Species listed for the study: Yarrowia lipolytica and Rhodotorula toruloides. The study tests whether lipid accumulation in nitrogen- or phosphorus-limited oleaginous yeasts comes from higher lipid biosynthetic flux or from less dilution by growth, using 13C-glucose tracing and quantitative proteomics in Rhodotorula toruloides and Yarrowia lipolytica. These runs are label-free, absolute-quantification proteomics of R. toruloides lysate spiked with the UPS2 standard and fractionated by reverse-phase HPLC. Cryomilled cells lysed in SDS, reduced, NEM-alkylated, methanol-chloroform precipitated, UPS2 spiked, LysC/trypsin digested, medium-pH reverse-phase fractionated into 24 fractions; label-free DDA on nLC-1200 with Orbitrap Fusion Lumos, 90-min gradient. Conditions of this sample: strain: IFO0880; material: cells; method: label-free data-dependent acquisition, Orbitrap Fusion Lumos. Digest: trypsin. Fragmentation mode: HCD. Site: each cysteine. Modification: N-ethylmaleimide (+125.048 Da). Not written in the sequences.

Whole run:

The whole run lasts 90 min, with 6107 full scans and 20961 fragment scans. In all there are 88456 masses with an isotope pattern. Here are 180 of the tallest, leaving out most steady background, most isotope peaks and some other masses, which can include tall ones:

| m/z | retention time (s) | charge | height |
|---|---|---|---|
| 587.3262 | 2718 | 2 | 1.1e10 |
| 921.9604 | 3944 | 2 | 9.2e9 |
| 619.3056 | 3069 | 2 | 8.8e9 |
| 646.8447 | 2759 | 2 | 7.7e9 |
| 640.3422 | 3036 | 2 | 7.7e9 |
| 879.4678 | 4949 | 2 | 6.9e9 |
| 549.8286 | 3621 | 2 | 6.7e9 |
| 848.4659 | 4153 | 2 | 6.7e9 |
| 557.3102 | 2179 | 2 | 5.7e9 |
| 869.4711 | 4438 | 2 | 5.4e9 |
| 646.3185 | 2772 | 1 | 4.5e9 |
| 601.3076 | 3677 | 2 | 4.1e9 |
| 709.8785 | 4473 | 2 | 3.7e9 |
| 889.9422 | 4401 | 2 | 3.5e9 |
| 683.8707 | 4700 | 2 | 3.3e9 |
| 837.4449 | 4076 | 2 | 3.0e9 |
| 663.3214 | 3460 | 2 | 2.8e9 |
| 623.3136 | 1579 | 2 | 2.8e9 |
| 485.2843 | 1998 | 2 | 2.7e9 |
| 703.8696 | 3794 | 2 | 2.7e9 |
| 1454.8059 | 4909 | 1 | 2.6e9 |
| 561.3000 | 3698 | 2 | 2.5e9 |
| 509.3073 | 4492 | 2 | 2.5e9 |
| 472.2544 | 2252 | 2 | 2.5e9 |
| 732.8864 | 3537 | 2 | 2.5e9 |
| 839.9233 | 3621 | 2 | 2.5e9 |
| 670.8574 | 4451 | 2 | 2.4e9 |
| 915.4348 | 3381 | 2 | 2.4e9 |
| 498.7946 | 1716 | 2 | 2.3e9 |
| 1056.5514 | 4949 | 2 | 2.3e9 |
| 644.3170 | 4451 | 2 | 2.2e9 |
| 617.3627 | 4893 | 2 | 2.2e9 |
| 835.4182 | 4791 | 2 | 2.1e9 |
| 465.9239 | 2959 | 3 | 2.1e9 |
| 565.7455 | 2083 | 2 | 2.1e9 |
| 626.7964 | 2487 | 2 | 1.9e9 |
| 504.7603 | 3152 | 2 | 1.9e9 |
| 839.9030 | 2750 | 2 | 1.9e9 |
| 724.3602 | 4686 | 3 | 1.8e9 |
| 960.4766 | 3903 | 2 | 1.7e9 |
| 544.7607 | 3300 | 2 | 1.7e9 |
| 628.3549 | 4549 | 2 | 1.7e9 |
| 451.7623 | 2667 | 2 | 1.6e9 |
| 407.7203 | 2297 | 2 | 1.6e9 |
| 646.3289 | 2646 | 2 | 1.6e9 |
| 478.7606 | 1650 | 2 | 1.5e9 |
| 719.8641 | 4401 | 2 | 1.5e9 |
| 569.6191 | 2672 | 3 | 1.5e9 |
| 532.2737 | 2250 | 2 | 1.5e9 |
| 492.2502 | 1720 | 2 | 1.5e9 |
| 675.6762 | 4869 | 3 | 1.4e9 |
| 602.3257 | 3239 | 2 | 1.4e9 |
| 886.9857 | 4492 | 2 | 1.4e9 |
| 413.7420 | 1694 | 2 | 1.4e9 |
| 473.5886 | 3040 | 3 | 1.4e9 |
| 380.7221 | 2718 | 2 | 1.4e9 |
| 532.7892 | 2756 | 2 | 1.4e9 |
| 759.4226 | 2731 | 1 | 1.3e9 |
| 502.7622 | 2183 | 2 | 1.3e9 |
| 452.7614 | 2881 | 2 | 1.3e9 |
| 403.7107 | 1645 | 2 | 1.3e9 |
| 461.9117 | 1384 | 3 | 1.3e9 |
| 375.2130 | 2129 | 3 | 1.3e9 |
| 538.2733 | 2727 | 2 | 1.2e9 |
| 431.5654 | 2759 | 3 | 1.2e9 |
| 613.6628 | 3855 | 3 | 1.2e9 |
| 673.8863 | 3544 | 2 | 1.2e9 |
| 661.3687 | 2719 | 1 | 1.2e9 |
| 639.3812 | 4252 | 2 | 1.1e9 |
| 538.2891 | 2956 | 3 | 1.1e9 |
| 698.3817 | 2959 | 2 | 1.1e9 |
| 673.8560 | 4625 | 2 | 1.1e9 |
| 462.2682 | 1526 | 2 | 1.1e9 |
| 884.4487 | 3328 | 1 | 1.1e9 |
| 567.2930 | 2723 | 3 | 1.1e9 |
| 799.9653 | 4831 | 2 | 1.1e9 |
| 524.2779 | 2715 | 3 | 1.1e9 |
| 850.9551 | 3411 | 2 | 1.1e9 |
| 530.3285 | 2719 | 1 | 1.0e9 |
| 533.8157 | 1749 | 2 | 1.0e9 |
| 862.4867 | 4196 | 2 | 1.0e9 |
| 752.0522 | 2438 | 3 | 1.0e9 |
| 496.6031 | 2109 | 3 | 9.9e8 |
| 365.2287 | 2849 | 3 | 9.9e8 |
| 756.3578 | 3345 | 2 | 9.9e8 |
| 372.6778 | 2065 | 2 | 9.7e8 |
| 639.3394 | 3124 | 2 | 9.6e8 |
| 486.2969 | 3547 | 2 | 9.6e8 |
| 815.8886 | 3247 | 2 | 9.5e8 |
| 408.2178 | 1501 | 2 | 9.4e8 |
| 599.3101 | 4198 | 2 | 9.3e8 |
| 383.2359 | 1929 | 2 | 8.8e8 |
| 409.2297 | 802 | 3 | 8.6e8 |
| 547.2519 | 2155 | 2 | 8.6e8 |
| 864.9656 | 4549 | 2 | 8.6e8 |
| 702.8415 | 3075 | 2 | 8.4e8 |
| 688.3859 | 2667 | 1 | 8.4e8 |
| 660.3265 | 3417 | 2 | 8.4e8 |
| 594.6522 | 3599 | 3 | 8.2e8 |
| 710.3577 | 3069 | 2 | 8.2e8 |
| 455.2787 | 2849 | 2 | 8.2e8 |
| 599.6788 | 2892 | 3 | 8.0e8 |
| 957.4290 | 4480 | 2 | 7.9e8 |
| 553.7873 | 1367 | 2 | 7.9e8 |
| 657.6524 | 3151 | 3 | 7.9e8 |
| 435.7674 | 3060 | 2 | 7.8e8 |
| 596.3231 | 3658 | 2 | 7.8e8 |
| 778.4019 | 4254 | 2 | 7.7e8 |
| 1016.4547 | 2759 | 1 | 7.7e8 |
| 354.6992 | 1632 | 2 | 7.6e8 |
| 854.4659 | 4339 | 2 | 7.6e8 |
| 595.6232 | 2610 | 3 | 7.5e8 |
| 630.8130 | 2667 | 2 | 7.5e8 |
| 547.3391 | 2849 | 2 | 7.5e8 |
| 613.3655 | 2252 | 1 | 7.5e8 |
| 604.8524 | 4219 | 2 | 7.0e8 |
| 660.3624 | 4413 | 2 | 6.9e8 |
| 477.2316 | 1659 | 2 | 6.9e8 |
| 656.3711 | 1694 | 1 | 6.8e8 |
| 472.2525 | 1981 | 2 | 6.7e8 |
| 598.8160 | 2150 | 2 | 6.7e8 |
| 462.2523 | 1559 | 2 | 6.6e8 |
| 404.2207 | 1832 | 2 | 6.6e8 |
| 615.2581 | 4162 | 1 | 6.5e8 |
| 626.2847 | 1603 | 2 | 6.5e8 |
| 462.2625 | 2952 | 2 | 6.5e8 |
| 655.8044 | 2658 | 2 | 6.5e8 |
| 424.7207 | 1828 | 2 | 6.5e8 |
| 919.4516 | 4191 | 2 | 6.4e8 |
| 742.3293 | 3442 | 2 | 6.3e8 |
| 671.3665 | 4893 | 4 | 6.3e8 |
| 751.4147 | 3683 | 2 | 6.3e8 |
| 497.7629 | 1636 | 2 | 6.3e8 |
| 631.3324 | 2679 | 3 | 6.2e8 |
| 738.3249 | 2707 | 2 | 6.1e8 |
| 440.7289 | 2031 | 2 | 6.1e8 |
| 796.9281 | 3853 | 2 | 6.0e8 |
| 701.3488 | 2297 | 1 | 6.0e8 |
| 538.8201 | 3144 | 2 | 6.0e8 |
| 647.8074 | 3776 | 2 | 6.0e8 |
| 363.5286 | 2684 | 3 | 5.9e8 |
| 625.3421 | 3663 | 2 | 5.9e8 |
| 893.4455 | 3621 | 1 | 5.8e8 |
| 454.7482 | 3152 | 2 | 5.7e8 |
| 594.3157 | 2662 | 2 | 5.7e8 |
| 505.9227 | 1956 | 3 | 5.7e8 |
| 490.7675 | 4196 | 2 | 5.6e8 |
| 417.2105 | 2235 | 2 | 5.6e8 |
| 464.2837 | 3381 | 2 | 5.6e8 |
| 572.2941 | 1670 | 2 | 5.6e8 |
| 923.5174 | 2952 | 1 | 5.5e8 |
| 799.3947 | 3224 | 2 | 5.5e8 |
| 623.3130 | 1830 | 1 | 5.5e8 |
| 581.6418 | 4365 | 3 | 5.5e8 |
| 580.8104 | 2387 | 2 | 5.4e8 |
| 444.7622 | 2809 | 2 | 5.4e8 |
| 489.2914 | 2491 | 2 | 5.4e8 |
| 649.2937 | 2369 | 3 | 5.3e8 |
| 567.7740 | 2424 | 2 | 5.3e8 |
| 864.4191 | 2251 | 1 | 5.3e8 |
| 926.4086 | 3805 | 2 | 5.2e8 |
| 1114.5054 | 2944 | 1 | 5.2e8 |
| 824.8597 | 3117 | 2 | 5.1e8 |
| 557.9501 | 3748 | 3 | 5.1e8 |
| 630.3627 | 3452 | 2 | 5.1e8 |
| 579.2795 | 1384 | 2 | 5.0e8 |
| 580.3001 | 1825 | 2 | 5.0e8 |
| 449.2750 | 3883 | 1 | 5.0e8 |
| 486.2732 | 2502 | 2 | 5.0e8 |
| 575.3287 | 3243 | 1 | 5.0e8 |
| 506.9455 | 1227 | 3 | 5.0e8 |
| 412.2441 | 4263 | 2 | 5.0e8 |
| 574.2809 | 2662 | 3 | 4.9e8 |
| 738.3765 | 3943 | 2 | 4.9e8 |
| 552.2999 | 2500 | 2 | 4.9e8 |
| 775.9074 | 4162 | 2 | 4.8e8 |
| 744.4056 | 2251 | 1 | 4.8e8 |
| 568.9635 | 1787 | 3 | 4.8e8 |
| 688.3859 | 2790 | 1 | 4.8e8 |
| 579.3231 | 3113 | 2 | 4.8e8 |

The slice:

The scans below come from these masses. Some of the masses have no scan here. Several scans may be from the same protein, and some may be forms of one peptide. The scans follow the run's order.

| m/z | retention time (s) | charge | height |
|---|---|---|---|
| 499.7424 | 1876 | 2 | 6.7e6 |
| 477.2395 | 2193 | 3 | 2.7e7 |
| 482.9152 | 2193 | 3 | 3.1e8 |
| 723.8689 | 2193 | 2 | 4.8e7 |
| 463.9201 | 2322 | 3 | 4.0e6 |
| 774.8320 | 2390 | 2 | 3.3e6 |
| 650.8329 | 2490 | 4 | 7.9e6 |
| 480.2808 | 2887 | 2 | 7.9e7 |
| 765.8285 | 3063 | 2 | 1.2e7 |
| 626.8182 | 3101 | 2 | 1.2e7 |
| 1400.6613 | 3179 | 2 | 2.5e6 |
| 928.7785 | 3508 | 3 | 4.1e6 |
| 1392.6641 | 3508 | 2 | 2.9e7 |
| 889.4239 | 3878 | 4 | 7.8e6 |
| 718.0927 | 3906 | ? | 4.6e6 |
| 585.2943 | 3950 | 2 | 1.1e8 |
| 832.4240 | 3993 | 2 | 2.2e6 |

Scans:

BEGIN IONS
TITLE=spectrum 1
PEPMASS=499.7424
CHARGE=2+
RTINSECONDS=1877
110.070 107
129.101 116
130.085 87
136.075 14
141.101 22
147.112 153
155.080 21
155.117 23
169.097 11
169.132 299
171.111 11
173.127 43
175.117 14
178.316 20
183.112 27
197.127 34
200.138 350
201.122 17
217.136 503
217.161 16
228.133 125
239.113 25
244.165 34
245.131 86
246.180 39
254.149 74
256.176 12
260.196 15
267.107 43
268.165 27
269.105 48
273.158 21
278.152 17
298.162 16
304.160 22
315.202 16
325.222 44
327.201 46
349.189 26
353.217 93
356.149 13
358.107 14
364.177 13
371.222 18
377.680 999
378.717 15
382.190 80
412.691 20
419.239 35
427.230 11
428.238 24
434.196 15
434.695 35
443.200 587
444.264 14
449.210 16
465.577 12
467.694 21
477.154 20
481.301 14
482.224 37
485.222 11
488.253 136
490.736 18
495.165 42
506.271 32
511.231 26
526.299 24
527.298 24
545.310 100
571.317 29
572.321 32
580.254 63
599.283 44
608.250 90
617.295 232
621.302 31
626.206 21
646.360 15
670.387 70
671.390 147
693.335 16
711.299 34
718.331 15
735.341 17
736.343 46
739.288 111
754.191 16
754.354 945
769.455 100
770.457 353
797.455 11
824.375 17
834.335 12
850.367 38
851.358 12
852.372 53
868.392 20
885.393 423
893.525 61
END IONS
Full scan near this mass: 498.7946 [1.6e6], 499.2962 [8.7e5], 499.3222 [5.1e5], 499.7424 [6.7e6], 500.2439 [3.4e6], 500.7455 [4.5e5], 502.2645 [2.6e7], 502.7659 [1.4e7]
ID: IMHECIK, near certain, 99%
Peak assignments: [(147.112, "y1"), (260.196, "y2"), (488.253, "y3"), (617.295, "y4"), (754.354, "y5"), (377.680, "y5++"), (885.393, "y6"), (443.200, "y6++"), (245.131, "b2"), (382.190, "b3"), (511.231, "b4"), (739.288, "b5"), (852.372, "b6"), (129.101, "y1-H2O"), (130.085, "y1-NH3"), (599.283, "y4-H2O"), (736.343, "y5-H2O"), (434.196, "y6-H2O++"), (364.177, "b3-H2O"), (217.136, "a2"), (824.375, "a6"), (490.736, "prec-H2O++"), (239.113, "internal HE-CO"), (267.107, "internal HE"), (269.105, "internal MH"), (358.107, "internal EC"), (477.154, "internal HEC-H2O"), (495.165, "internal HEC"), (608.250, "internal HECI"), (626.206, "internal MHEC"), (110.070, "imm(H)")]

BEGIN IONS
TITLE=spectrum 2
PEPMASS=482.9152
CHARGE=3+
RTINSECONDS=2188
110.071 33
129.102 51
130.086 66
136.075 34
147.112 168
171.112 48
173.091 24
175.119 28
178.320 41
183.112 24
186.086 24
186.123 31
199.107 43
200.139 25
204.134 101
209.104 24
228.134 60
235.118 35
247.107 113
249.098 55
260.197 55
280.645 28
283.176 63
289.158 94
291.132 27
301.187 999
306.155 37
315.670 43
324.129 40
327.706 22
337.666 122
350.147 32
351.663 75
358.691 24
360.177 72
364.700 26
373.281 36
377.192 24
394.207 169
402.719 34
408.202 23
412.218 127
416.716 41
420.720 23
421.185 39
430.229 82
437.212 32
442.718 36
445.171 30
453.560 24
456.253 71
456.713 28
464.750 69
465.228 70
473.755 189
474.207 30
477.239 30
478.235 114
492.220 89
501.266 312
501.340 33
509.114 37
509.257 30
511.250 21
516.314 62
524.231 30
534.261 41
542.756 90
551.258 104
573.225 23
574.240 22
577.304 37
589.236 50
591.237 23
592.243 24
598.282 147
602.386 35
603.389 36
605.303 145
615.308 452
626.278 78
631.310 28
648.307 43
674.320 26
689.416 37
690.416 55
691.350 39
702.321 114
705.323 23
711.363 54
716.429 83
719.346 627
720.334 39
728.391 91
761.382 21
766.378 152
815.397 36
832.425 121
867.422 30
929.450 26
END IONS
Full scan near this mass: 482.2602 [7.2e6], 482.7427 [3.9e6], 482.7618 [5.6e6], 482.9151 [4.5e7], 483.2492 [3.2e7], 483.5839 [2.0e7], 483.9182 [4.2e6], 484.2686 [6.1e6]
ID: APHADLNLNAEPGK, near certain, 99%
Peak assignments: [(147.112, "y1"), (204.134, "y2"), (301.187, "y3"), (430.229, "y4"), (501.266, "y5"), (615.308, "y6"), (728.391, "y7"), (364.700, "y7++"), (306.155, "b3"), (377.192, "b4"), (492.220, "b5"), (605.303, "b6"), (719.346, "b7"), (360.177, "b7++"), (832.425, "b8"), (416.716, "b8++"), (509.257, "b10++"), (129.102, "y1-H2O"), (130.086, "y1-NH3"), (186.123, "y2-H2O"), (283.176, "y3-H2O"), (412.218, "y4-H2O"), (598.282, "y6-NH3"), (711.363, "y7-NH3"), (631.310, "y12-NH3++"), (474.207, "b5-H2O"), (702.321, "b7-NH3"), (351.663, "b7-NH3++"), (815.397, "b8-NH3"), (408.202, "b8-NH3++"), (929.450, "b9-NH3"), (465.228, "b9-NH3++"), (577.304, "a6"), (691.350, "a7"), (477.239, "prec-NH3+++"), (186.086, "internal NA"), (200.139, "internal LN-CO"), (209.104, "internal HA"), (228.134, "internal LN"), (235.118, "internal PH"), (324.129, "internal HAD"), (421.185, "internal PHAD"), (437.212, "internal HADL"), (648.307, "internal PHADLN"), (110.071, "imm(H)")]

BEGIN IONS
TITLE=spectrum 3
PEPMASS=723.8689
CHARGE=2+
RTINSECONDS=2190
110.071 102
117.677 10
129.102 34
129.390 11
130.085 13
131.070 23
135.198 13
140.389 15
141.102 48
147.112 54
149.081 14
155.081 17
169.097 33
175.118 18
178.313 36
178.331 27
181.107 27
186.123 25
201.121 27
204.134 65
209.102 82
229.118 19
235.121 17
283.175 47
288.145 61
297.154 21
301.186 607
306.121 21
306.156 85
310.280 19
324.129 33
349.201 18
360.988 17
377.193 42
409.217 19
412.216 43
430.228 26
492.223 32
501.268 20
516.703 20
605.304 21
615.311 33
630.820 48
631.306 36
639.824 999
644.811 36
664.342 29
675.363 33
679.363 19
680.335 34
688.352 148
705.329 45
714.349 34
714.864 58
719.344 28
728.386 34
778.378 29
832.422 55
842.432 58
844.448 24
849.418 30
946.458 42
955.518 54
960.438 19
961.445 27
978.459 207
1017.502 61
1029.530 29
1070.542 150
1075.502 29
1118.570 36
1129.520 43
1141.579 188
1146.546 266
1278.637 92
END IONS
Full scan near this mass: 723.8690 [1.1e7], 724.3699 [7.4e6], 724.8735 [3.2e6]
Same neutral mass as scan 2, in a different charge state and at about the same time. Shared peaks include that scan's b8, y1, y2, y3, y4, y5, y6 and y7.
ID: APHADLNLNAEPGK, near certain, 99%
Peak assignments: [(147.112, "y1"), (204.134, "y2"), (301.186, "y3"), (430.228, "y4"), (501.268, "y5"), (615.311, "y6"), (728.386, "y7"), (842.432, "y8"), (955.518, "y9"), (1070.542, "y10"), (1141.579, "y11"), (1278.637, "y12"), (639.824, "y12++"), (688.352, "y13++"), (169.097, "b2"), (306.156, "b3"), (377.193, "b4"), (492.223, "b5"), (605.304, "b6"), (719.344, "b7"), (832.422, "b8"), (946.458, "b9"), (1017.502, "b10"), (1146.546, "b11"), (129.102, "y1-H2O"), (130.085, "y1-NH3"), (186.123, "y2-H2O"), (283.175, "y3-H2O"), (412.216, "y4-H2O"), (630.820, "y12-H2O++"), (631.306, "y12-NH3++"), (288.145, "b3-H2O"), (1129.520, "b11-NH3"), (141.102, "a2"), (714.864, "prec-H2O++"), (155.081, "internal PG"), (181.107, "internal HA-CO"), (201.121, "internal DL-CO"), (209.102, "internal HA"), (229.118, "internal DL"), (324.129, "internal HAD"), (110.071, "imm(H)")]

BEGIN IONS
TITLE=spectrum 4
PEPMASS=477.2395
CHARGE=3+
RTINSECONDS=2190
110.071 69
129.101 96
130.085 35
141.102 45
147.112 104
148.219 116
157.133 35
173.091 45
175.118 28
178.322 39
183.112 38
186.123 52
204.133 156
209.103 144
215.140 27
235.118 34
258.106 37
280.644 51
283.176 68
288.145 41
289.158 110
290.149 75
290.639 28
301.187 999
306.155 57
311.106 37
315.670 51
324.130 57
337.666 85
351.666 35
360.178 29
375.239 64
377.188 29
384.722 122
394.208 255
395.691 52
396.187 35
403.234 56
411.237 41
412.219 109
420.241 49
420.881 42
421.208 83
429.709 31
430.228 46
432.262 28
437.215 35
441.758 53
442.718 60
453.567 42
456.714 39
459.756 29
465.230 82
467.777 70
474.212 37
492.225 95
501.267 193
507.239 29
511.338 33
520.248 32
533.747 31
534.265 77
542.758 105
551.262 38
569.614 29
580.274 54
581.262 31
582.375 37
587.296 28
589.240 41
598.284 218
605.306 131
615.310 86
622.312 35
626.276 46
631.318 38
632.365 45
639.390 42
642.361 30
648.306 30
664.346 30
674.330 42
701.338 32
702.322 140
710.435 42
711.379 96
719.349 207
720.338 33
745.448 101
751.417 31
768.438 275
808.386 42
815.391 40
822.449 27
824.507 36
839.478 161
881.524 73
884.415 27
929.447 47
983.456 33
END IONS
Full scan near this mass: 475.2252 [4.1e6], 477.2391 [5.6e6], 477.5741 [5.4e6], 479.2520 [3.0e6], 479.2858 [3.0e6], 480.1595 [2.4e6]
Against scan 3, the neutral mass is about 17.03 Da lighter. The peaks in common include scan 3's b5, b6, b7, y1, y2, y3, y4 and y5. Shifted by that mass, divided by the ion's charge: that scan's b9 to 929.447, y6 to 598.284, y12++ to 631.318.
ID: APHADLNLN(-17.03)AEPGK, likely, 75%
Peak assignments: [(147.112, "y1"), (204.133, "y2"), (301.187, "y3"), (430.228, "y4"), (501.267, "y5"), (598.284, "y6"), (711.379, "y7"), (631.318, "y12++"), (421.208, "y12+++"), (306.155, "b3"), (377.188, "b4"), (492.225, "b5"), (605.306, "b6"), (719.349, "b7"), (360.178, "b7++"), (929.447, "b9"), (465.230, "b9++"), (129.101, "y1-H2O"), (130.085, "y1-NH3"), (186.123, "y2-H2O"), (283.176, "y3-H2O"), (412.219, "y4-H2O"), (580.274, "y6-H2O"), (581.262, "y6-NH3"), (290.639, "y6-H2O++"), (808.386, "y8-NH3"), (622.312, "y12-H2O++"), (288.145, "b3-H2O"), (474.212, "b5-H2O"), (587.296, "b6-H2O"), (701.338, "b7-H2O"), (702.322, "b7-NH3"), (351.666, "b7-NH3++"), (815.391, "b8-NH3"), (456.714, "b9-NH3++"), (983.456, "b10-NH3"), (141.102, "a2"), (209.103, "internal HA"), (235.118, "internal PH"), (324.130, "internal HAD"), (396.187, "internal NLN(-17.03)A"), (437.215, "internal HADL"), (534.265, "internal PHADL"), (648.306, "internal PHADLN"), (110.071, "imm(H)")]

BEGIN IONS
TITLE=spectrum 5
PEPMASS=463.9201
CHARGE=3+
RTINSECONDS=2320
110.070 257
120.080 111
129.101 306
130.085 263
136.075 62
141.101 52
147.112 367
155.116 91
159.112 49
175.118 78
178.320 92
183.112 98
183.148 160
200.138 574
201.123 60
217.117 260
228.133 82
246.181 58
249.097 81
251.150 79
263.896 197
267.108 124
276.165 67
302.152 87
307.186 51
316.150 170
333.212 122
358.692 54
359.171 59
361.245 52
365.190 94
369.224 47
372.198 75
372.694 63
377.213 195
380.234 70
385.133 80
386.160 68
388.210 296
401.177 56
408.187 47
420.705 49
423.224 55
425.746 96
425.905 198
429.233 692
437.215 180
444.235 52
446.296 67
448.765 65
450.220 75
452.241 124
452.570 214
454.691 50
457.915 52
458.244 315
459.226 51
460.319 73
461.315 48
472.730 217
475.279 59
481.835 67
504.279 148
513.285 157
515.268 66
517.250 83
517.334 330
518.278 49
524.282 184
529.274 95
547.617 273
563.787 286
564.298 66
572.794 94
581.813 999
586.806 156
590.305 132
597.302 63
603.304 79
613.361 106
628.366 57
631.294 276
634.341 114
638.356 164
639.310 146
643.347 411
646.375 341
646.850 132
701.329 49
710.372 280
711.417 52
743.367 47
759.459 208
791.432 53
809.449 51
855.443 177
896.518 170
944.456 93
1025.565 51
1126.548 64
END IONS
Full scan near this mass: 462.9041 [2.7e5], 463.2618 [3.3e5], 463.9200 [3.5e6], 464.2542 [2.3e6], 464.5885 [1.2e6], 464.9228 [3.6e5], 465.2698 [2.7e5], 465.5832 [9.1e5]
ID: NLHEHLEALSVK, near certain, 99%
Peak assignments: [(147.112, "y1"), (246.181, "y2"), (333.212, "y3"), (446.296, "y4"), (517.334, "y5"), (646.375, "y6"), (759.459, "y7"), (380.234, "y7++"), (896.518, "y8"), (448.765, "y8++"), (1025.565, "y9"), (513.285, "y9++"), (581.813, "y10++"), (388.210, "y10+++"), (638.356, "y11++"), (425.905, "y11+++"), (228.133, "b2"), (365.190, "b3"), (631.294, "b5"), (316.150, "b5++"), (372.694, "b6++"), (437.215, "b7++"), (944.456, "b8"), (472.730, "b8++"), (529.274, "b9++"), (572.794, "b10++"), (129.101, "y1-H2O"), (130.085, "y1-NH3"), (628.366, "y6-H2O"), (504.279, "y9-H2O++"), (1126.548, "b10-H2O"), (563.787, "b10-H2O++"), (200.138, "a2"), (457.915, "prec-H2O+++"), (458.244, "prec-NH3+++"), (183.112, "internal LS-H2O"), (201.123, "internal LS"), (249.097, "internal HE-H2O"), (251.150, "internal LH"), (267.108, "internal HE"), (517.250, "internal LHEH"), (110.070, "imm(H)")]

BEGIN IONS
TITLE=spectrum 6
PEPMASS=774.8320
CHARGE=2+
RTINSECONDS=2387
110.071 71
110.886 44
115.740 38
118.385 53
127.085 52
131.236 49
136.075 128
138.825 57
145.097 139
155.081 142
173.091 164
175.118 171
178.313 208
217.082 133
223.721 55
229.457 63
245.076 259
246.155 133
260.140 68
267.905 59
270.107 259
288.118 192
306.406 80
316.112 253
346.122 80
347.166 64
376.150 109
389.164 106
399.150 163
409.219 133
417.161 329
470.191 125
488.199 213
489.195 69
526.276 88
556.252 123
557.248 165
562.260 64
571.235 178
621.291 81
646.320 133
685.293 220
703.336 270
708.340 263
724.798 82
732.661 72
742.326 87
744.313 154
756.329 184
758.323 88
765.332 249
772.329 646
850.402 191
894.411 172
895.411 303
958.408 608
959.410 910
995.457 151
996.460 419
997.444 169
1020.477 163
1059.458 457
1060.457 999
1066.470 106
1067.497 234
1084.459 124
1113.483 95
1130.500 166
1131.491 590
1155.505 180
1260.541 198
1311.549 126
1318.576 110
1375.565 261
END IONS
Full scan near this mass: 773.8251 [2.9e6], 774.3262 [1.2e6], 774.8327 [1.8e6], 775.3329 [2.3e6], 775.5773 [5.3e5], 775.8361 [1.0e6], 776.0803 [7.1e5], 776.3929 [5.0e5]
ID: ATDEATWSEM(+15.99)YAR with an M+2 precursor, near certain, 99%
Peak assignments: [(175.118, "y1"), (246.155, "y2"), (409.219, "y3"), (556.252, "y4"), (685.293, "y5"), (772.329, "y6"), (958.408, "y7"), (1059.458, "y8"), (1130.500, "y9"), (173.091, "b2"), (288.118, "b3"), (417.161, "b4"), (488.199, "b5"), (894.411, "y7-CH4SO"), (995.457, "y8-CH4SO"), (1113.483, "y9-NH3"), (155.081, "b2-H2O"), (270.107, "b3-H2O"), (399.150, "b4-H2O"), (470.191, "b5-H2O"), (571.235, "b6-H2O"), (145.097, "a2"), (389.164, "a4"), (316.112, "internal DEA"), (346.122, "internal TDE"), (136.075, "imm(Y)"), (895.411, "y7-CH4SO iso1"), (959.410, "y7 iso1"), (996.460, "y8-CH4SO iso1"), (1060.457, "y8 iso1")]

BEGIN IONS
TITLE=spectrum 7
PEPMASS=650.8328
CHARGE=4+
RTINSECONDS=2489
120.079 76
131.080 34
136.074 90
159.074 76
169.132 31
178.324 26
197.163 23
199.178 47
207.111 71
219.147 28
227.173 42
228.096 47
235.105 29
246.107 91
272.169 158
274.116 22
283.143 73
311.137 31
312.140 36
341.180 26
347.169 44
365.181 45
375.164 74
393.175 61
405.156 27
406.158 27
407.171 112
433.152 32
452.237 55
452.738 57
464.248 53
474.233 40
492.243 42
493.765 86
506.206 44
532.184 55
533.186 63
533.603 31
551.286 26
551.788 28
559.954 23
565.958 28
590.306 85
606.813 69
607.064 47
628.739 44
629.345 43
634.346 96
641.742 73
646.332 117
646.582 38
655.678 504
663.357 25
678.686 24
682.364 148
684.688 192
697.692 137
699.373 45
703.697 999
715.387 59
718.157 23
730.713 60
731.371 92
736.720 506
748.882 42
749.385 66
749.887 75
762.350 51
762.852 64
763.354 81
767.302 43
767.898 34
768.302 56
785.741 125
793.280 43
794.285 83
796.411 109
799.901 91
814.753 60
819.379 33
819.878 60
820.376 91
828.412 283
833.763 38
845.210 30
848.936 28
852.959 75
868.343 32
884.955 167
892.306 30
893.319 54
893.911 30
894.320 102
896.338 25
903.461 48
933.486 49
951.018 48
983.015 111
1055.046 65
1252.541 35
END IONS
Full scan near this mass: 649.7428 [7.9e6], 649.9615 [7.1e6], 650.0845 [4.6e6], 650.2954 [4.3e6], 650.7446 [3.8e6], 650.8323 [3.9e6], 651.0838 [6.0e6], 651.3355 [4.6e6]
ID: TGSFVGSPVLGHGM(+15.99)PARPPPQQGGPR, near certain, 99%
Peak assignments: [(272.169, "y2"), (933.486, "y9"), (629.345, "y12++"), (731.371, "y14++"), (799.901, "y15++"), (533.603, "y15+++"), (828.412, "y16++"), (884.955, "y17++"), (590.306, "y17+++"), (983.015, "y19++"), (655.678, "y19+++"), (684.688, "y20+++"), (1055.046, "y21++"), (703.697, "y21+++"), (736.720, "y22+++"), (785.741, "y23+++"), (814.753, "y24+++"), (833.763, "y25+++"), (159.074, "b2"), (246.107, "b3"), (393.175, "b4"), (492.243, "b5"), (699.373, "y14-CH4SO++"), (767.898, "y15-CH4SO++"), (796.411, "y16-CH4SO++"), (852.959, "y17-CH4SO++"), (951.018, "y19-CH4SO++"), (228.096, "b3-H2O"), (375.164, "b4-H2O"), (474.233, "b5-H2O"), (131.080, "a2"), (365.181, "a4"), (464.248, "a5"), (646.332, "prec-H2O++++"), (646.582, "prec-NH3++++"), (341.180, "internal VGSP"), (120.079, "imm(F)")]

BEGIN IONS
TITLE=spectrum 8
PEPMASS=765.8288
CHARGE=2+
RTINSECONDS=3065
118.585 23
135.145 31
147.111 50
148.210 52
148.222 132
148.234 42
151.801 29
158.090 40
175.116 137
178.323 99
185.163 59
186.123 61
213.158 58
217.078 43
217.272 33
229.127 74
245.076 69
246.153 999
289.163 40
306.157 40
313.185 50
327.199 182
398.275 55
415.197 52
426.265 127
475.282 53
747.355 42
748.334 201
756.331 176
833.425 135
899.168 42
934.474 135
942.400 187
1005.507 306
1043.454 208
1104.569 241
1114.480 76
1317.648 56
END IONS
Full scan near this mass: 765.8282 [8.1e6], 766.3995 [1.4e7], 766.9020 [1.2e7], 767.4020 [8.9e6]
ID: ATDEATWSEMYAR, near certain, 98%
Peak assignments: [(175.116, "y1"), (246.153, "y2"), (756.331, "y6"), (942.400, "y7"), (1043.454, "y8"), (1114.480, "y9"), (158.090, "y1-NH3"), (229.127, "y2-NH3"), (217.078, "internal TD"), (245.076, "internal DE")]

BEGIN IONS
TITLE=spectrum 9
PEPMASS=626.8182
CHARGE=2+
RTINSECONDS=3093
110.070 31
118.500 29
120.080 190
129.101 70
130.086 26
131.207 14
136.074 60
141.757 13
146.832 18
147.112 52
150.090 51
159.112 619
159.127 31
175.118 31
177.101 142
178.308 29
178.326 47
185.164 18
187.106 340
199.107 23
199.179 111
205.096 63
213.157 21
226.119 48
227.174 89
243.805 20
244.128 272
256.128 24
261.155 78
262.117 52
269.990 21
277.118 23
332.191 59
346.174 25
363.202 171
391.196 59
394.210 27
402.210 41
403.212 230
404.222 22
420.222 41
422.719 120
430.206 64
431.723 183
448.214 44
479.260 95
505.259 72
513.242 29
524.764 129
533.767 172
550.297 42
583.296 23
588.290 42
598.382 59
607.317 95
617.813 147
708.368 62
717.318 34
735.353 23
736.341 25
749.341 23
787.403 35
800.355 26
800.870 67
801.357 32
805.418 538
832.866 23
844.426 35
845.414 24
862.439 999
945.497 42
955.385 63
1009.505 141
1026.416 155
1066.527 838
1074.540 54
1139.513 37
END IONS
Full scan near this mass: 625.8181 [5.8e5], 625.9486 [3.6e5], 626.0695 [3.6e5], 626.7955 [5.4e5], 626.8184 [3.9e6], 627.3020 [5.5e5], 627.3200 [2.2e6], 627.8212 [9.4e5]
ID: SVGFGPTGAFANK, near certain, 99%
Peak assignments: [(147.112, "y1"), (261.155, "y2"), (332.191, "y3"), (479.260, "y4"), (550.297, "y5"), (607.317, "y6"), (708.368, "y7"), (805.418, "y8"), (403.212, "y8++"), (862.439, "y9"), (431.723, "y9++"), (1009.505, "y10"), (505.259, "y10++"), (1066.527, "y11"), (533.767, "y11++"), (583.296, "y12++"), (187.106, "b2"), (244.128, "b3"), (391.196, "b4"), (448.214, "b5"), (129.101, "y1-H2O"), (130.086, "y1-NH3"), (346.174, "y7-NH3++"), (787.403, "y8-H2O"), (394.210, "y8-H2O++"), (844.426, "y9-H2O"), (845.414, "y9-NH3"), (422.719, "y9-H2O++"), (524.764, "y11-H2O++"), (226.119, "b3-H2O"), (430.206, "b5-H2O"), (159.112, "a2"), (363.202, "a4"), (420.222, "a5"), (617.813, "prec-H2O++"), (177.101, "internal GF-CO"), (199.107, "internal PT"), (205.096, "internal GF"), (256.128, "internal GPT"), (262.117, "internal GFG"), (120.080, "imm(F)")]

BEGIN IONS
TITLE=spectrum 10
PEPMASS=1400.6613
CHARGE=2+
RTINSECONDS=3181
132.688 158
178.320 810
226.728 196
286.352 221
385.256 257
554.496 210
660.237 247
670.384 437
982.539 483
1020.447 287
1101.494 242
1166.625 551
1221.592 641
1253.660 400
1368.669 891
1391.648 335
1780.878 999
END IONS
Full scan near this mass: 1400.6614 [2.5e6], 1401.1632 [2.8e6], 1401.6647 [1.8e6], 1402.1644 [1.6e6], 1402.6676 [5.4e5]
ID: M(+15.99)PNPAASSFTPGGSSAASPSPNTPSTPLR, very likely, 90%
Peak assignments: [(385.256, "y3"), (670.384, "y6"), (982.539, "y9"), (1166.625, "y11"), (1253.660, "y12"), (1780.878, "y19"), (1221.592, "y26++"), (1020.447, "b10"), (1368.669, "prec-CH4SO++"), (1391.648, "prec-H2O++")]

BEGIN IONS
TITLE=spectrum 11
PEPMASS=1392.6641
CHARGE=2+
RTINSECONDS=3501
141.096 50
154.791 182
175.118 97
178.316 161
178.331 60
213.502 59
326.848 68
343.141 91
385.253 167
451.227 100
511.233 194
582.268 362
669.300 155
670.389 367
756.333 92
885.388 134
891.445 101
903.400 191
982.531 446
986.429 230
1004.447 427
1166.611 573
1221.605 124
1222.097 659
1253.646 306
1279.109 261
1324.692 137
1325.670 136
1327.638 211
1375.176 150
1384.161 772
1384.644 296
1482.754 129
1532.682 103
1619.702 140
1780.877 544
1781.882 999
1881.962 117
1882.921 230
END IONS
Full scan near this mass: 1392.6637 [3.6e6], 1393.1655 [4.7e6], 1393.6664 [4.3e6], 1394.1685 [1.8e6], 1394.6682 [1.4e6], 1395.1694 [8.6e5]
Against scan 10, this peptide measures about 15.99 Da lighter. Recurring here: that scan's y3, y6, y9, y11, y12, y19 and y26++. Shifted by that mass: that scan's b10 to 1004.447.
ID: MPNPAASSFTPGGSSAASPSPNTPSTPLR, near certain, 99%
Peak assignments: [(175.118, "y1"), (385.253, "y3"), (670.389, "y6"), (982.531, "y9"), (1166.611, "y11"), (1253.646, "y12"), (1324.692, "y13"), (1482.754, "y15"), (1780.877, "y19"), (1221.605, "y26++"), (343.141, "b3"), (511.233, "b5"), (582.268, "b6"), (669.300, "b7"), (756.333, "b8"), (903.400, "b9"), (1004.447, "b10"), (885.388, "b9-H2O"), (986.429, "b10-H2O"), (1384.161, "prec-NH3++"), (451.227, "internal PNPAA"), (1781.882, "y19 iso1")]

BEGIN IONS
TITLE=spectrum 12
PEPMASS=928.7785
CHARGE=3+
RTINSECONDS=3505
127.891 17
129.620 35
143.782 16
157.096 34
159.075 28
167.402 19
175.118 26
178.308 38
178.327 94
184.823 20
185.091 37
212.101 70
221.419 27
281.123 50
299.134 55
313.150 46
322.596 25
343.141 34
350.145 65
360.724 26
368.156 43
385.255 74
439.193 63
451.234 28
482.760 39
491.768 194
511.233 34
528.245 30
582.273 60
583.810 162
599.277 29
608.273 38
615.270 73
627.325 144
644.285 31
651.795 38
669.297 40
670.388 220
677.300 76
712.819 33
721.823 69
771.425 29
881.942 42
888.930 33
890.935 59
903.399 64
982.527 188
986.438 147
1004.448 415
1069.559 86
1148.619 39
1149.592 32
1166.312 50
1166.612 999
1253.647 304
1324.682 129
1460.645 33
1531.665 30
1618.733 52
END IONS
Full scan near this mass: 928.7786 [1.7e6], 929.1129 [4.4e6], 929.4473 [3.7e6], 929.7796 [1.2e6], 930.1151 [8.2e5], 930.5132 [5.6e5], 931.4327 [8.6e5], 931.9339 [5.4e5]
The same neutral mass as scan 11, at another charge and at about the same time. Shared peaks include that scan's b10, y1, y3, y6, y9, y11, y12 and y13.
ID: MPNPAASSFTPGGSSAASPSPNTPSTPLR, near certain, 99%
Peak assignments: [(175.118, "y1"), (385.255, "y3"), (670.388, "y6"), (771.425, "y7"), (982.527, "y9"), (491.768, "y9++"), (1069.559, "y10"), (1166.612, "y11"), (583.810, "y11++"), (1253.647, "y12"), (627.325, "y12++"), (1324.682, "y13"), (890.935, "y19++"), (343.141, "b3"), (511.233, "b5"), (582.273, "b6"), (669.297, "b7"), (903.399, "b9"), (1004.448, "b10"), (1460.645, "b16"), (1531.665, "b17"), (482.760, "y9-H2O++"), (1149.592, "y11-NH3"), (881.942, "y19-H2O++"), (986.438, "b10-H2O"), (157.096, "internal SP-CO"), (159.075, "internal AS"), (185.091, "internal SP"), (212.101, "internal PN"), (281.123, "internal SPN-H2O"), (299.134, "internal SPN"), (313.150, "internal PNT")]

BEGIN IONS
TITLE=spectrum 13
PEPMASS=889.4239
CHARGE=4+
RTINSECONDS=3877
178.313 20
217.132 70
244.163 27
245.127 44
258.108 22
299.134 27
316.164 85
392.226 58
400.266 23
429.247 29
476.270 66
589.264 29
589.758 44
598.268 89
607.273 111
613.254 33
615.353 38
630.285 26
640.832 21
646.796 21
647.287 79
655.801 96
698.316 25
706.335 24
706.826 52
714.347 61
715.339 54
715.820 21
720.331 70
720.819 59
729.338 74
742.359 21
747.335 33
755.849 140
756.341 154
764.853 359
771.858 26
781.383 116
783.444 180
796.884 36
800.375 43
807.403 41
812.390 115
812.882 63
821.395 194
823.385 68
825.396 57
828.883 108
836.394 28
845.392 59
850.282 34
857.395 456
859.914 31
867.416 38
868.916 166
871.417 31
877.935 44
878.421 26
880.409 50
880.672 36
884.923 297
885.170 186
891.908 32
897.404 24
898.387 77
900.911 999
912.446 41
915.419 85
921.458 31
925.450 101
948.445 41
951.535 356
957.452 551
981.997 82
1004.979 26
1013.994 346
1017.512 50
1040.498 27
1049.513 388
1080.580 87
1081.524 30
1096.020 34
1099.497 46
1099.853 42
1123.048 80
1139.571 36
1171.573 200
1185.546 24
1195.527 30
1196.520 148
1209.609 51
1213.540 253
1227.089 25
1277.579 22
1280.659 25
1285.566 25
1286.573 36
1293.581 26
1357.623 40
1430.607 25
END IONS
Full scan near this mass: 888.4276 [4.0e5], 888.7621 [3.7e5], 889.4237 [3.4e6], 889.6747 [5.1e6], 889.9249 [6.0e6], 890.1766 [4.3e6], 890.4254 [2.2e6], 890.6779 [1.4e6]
ID: QEESRPSTPSNPFALLSGGGDM(+15.99)AEEPAPASQRPK, near certain, 99%
Peak assignments: [(244.163, "y2"), (400.266, "y3"), (615.353, "y5"), (783.444, "y7"), (392.226, "y7++"), (951.535, "y9"), (476.270, "y9++"), (1080.580, "y10"), (1209.609, "y11"), (1280.659, "y12"), (640.832, "y12++"), (714.347, "y13++"), (771.858, "y14++"), (800.375, "y15++"), (828.883, "y16++"), (857.395, "y17++"), (900.911, "y18++"), (957.452, "y19++"), (1013.994, "y20++"), (1049.513, "y21++"), (1123.048, "y22++"), (1171.573, "y23++"), (781.383, "y23+++"), (1099.853, "y32+++"), (258.108, "b2"), (630.285, "b5"), (915.419, "b8"), (1099.497, "b10"), (1213.540, "b11"), (607.273, "b11++"), (655.801, "b12++"), (729.338, "b13++"), (764.853, "b14++"), (821.395, "b15++"), (877.935, "b16++"), (921.458, "b17++"), (796.884, "y16-CH4SO++"), (825.396, "y17-CH4SO++"), (868.916, "y18-CH4SO++"), (891.908, "y18-H2O++"), (925.450, "y19-CH4SO++"), (948.445, "y19-H2O++"), (981.997, "y20-CH4SO++"), (1004.979, "y20-H2O++"), (1017.512, "y21-CH4SO++"), (1040.498, "y21-H2O++"), (1139.571, "y23-CH4SO++"), (613.254, "b5-NH3"), (897.404, "b8-H2O"), (898.387, "b8-NH3"), (1195.527, "b11-H2O"), (1196.520, "b11-NH3"), (598.268, "b11-H2O++"), (646.796, "b12-H2O++"), (647.287, "b12-NH3++"), (720.331, "b13-H2O++"), (720.819, "b13-NH3++"), (755.849, "b14-H2O++"), (756.341, "b14-NH3++"), (812.390, "b15-H2O++"), (812.882, "b15-NH3++"), (912.446, "b17-H2O++"), (1185.546, "a11"), (884.923, "prec-H2O++++"), (885.170, "prec-NH3++++"), (217.132, "internal PF-CO"), (245.127, "internal PF"), (299.134, "internal PSN"), (316.164, "internal PFA"), (429.247, "internal PFAL")]

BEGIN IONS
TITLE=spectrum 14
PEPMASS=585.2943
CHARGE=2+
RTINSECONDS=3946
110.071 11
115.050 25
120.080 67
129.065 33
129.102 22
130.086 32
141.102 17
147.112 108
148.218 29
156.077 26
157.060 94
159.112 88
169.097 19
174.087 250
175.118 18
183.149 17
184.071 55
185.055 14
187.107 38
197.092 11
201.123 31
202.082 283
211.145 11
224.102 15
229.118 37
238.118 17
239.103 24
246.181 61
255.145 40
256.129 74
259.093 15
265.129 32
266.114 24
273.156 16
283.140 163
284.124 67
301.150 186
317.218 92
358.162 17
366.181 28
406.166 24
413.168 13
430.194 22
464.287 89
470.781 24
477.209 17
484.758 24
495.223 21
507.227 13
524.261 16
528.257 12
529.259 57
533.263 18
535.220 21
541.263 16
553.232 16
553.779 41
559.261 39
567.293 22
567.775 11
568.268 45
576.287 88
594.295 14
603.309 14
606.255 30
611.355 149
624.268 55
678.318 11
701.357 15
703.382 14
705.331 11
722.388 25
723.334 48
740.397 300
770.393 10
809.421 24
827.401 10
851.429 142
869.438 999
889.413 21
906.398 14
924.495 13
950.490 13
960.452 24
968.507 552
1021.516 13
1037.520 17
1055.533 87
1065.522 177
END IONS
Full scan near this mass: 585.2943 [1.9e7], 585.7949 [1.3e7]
ID: NSVEEFFAVK, near certain, 99%
Peak assignments: [(147.112, "y1"), (246.181, "y2"), (317.218, "y3"), (464.287, "y4"), (611.355, "y5"), (740.397, "y6"), (869.438, "y7"), (968.507, "y8"), (484.758, "y8++"), (1055.533, "y9"), (202.082, "b2"), (301.150, "b3"), (430.194, "b4"), (129.102, "y1-H2O"), (130.086, "y1-NH3"), (722.388, "y6-H2O"), (851.429, "y7-H2O"), (950.490, "y8-H2O"), (1037.520, "y9-H2O"), (184.071, "b2-H2O"), (185.055, "b2-NH3"), (283.140, "b3-H2O"), (284.124, "b3-NH3"), (413.168, "b4-NH3"), (906.398, "b8-H2O"), (174.087, "a2"), (273.156, "a3"), (576.287, "prec-H2O++"), (159.112, "internal SV-CO"), (169.097, "internal SV-H2O"), (187.107, "internal SV"), (201.123, "internal VE-CO"), (229.118, "internal VE"), (259.093, "internal EE"), (358.162, "internal VEE"), (366.181, "internal FFA"), (495.223, "internal EFFA"), (553.232, "internal EEFF"), (120.080, "imm(F)")]

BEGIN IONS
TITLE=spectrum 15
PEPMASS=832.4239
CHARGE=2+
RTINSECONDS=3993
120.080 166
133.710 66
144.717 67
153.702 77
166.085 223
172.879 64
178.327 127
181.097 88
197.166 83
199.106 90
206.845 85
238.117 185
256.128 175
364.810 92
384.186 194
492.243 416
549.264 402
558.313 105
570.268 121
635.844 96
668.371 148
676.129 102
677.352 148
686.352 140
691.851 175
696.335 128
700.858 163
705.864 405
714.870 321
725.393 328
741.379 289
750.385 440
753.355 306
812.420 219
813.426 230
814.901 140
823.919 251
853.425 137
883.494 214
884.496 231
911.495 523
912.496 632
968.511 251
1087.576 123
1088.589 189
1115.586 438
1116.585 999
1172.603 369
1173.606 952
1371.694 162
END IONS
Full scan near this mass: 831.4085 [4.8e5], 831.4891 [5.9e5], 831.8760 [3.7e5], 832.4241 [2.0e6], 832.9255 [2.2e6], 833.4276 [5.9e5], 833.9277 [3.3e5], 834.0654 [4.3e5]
ID: IRETGPASVGFGPTGAF, very likely, 90%
Peak assignments: [(166.085, "y1"), (492.243, "y5"), (549.264, "y6"), (696.335, "y7"), (753.355, "y8"), (725.393, "b7"), (812.420, "b8"), (911.495, "b9"), (968.511, "b10"), (1115.586, "b11"), (1172.603, "b12"), (677.352, "b14-NH3++"), (705.864, "b15-NH3++"), (741.379, "b16-NH3++"), (883.494, "a9"), (823.919, "prec-NH3++"), (181.097, "internal PT-H2O"), (199.106, "internal PT"), (238.117, "internal TGP-H2O"), (256.128, "internal TGP"), (120.080, "imm(F)"), (813.426, "b8 iso1"), (884.496, "a9 iso1")]

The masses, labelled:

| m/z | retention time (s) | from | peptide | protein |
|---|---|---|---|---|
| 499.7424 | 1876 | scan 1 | IMHECIK | BY PROTMAP: gi|472587272|gb|EMS24771.1| translation initiation factor eIF-4F [Rhodosporidium toruloides NP11] gi|647401199|emb|CDR47281.1| RHTO0S14e01486g1_1 [Rhodosporidium toruloides] (A0A0K3CEB0) |
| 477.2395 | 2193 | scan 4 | APHADLNLN(-17.03)AEPGK (uncertain) | BY PROTMAP: gi|472587272|gb|EMS24771.1| translation initiation factor eIF-4F [Rhodosporidium toruloides NP11] gi|647401199|emb|CDR47281.1| RHTO0S14e01486g1_1 [Rhodosporidium toruloides] (A0A0K3CEB0), if the peptide is right |
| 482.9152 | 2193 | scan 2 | APHADLNLNAEPGK | BY PROTMAP: gi|472587272|gb|EMS24771.1| translation initiation factor eIF-4F [Rhodosporidium toruloides NP11] gi|647401199|emb|CDR47281.1| RHTO0S14e01486g1_1 [Rhodosporidium toruloides] (A0A0K3CEB0) |
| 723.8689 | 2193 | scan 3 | APHADLNLNAEPGK | BY PROTMAP: gi|472587272|gb|EMS24771.1| translation initiation factor eIF-4F [Rhodosporidium toruloides NP11] gi|647401199|emb|CDR47281.1| RHTO0S14e01486g1_1 [Rhodosporidium toruloides] (A0A0K3CEB0) |
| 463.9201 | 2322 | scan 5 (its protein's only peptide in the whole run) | NLHEHLEALSVK | RNA binding protein (A0A2T0A2D0) (rests on one peptide) |
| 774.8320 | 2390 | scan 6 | ATDEATWSEM(+15.99)YAR with an M+2 precursor | BY PROTMAP: gi|472587272|gb|EMS24771.1| translation initiation factor eIF-4F [Rhodosporidium toruloides NP11] gi|647401199|emb|CDR47281.1| RHTO0S14e01486g1_1 [Rhodosporidium toruloides] (A0A0K3CEB0) |
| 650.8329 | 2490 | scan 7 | TGSFVGSPVLGHGM(+15.99)PARPPPQQGGPR | BY PROTMAP: gi|472587272|gb|EMS24771.1| translation initiation factor eIF-4F [Rhodosporidium toruloides NP11] gi|647401199|emb|CDR47281.1| RHTO0S14e01486g1_1 [Rhodosporidium toruloides] (A0A0K3CEB0) |
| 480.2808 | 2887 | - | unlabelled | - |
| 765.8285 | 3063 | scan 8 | ATDEATWSEMYAR | BY PROTMAP: gi|472587272|gb|EMS24771.1| translation initiation factor eIF-4F [Rhodosporidium toruloides NP11] gi|647401199|emb|CDR47281.1| RHTO0S14e01486g1_1 [Rhodosporidium toruloides] (A0A0K3CEB0) |
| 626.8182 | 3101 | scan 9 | SVGFGPTGAFANK | BY PROTMAP: gi|472587272|gb|EMS24771.1| translation initiation factor eIF-4F [Rhodosporidium toruloides NP11] gi|647401199|emb|CDR47281.1| RHTO0S14e01486g1_1 [Rhodosporidium toruloides] (A0A0K3CEB0) |
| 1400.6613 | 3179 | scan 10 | M(+15.99)PNPAASSFTPGGSSAASPSPNTPSTPLR | BY PROTMAP: gi|472587272|gb|EMS24771.1| translation initiation factor eIF-4F [Rhodosporidium toruloides NP11] gi|647401199|emb|CDR47281.1| RHTO0S14e01486g1_1 [Rhodosporidium toruloides] (A0A0K3CEB0) |
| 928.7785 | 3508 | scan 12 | MPNPAASSFTPGGSSAASPSPNTPSTPLR | BY PROTMAP: gi|472587272|gb|EMS24771.1| translation initiation factor eIF-4F [Rhodosporidium toruloides NP11] gi|647401199|emb|CDR47281.1| RHTO0S14e01486g1_1 [Rhodosporidium toruloides] (A0A0K3CEB0) |
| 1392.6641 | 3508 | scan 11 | MPNPAASSFTPGGSSAASPSPNTPSTPLR | BY PROTMAP: gi|472587272|gb|EMS24771.1| translation initiation factor eIF-4F [Rhodosporidium toruloides NP11] gi|647401199|emb|CDR47281.1| RHTO0S14e01486g1_1 [Rhodosporidium toruloides] (A0A0K3CEB0) |
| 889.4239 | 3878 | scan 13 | QEESRPSTPSNPFALLSGGGDM(+15.99)AEEPAPASQRPK | BY PROTMAP: gi|472587272|gb|EMS24771.1| translation initiation factor eIF-4F [Rhodosporidium toruloides NP11] gi|647401199|emb|CDR47281.1| RHTO0S14e01486g1_1 [Rhodosporidium toruloides] (A0A0K3CEB0) |
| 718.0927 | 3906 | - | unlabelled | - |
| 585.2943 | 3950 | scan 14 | NSVEEFFAVK | BY PROTMAP: gi|472587272|gb|EMS24771.1| translation initiation factor eIF-4F [Rhodosporidium toruloides NP11] gi|647401199|emb|CDR47281.1| RHTO0S14e01486g1_1 [Rhodosporidium toruloides] (A0A0K3CEB0) |
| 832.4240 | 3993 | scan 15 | IRETGPASVGFGPTGAF | BY PROTMAP: gi|472587272|gb|EMS24771.1| translation initiation factor eIF-4F [Rhodosporidium toruloides NP11] gi|647401199|emb|CDR47281.1| RHTO0S14e01486g1_1 [Rhodosporidium toruloides] (A0A0K3CEB0) |

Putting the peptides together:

- Scans 1, 2, 3, 6, 7, 8, 9, 10, 11, 12, 13, 14 and 15: 9 peptides of BY PROTMAP: gi|472587272|gb|EMS24771.1| translation initiation factor eIF-4F [Rhodosporidium toruloides NP11] gi|647401199|emb|CDR47281.1| RHTO0S14e01486g1_1 [Rhodosporidium toruloides] (FGENESH: predicted gene_2.561, A0A0K3CEB0). These scans cover residues 459-484, 598-626, 929-942, 1194-1206, 1333-1339, 1497-1516, 1521-1554 and 1605-1614 of its 1744 residues. Scan 4 may belong here too.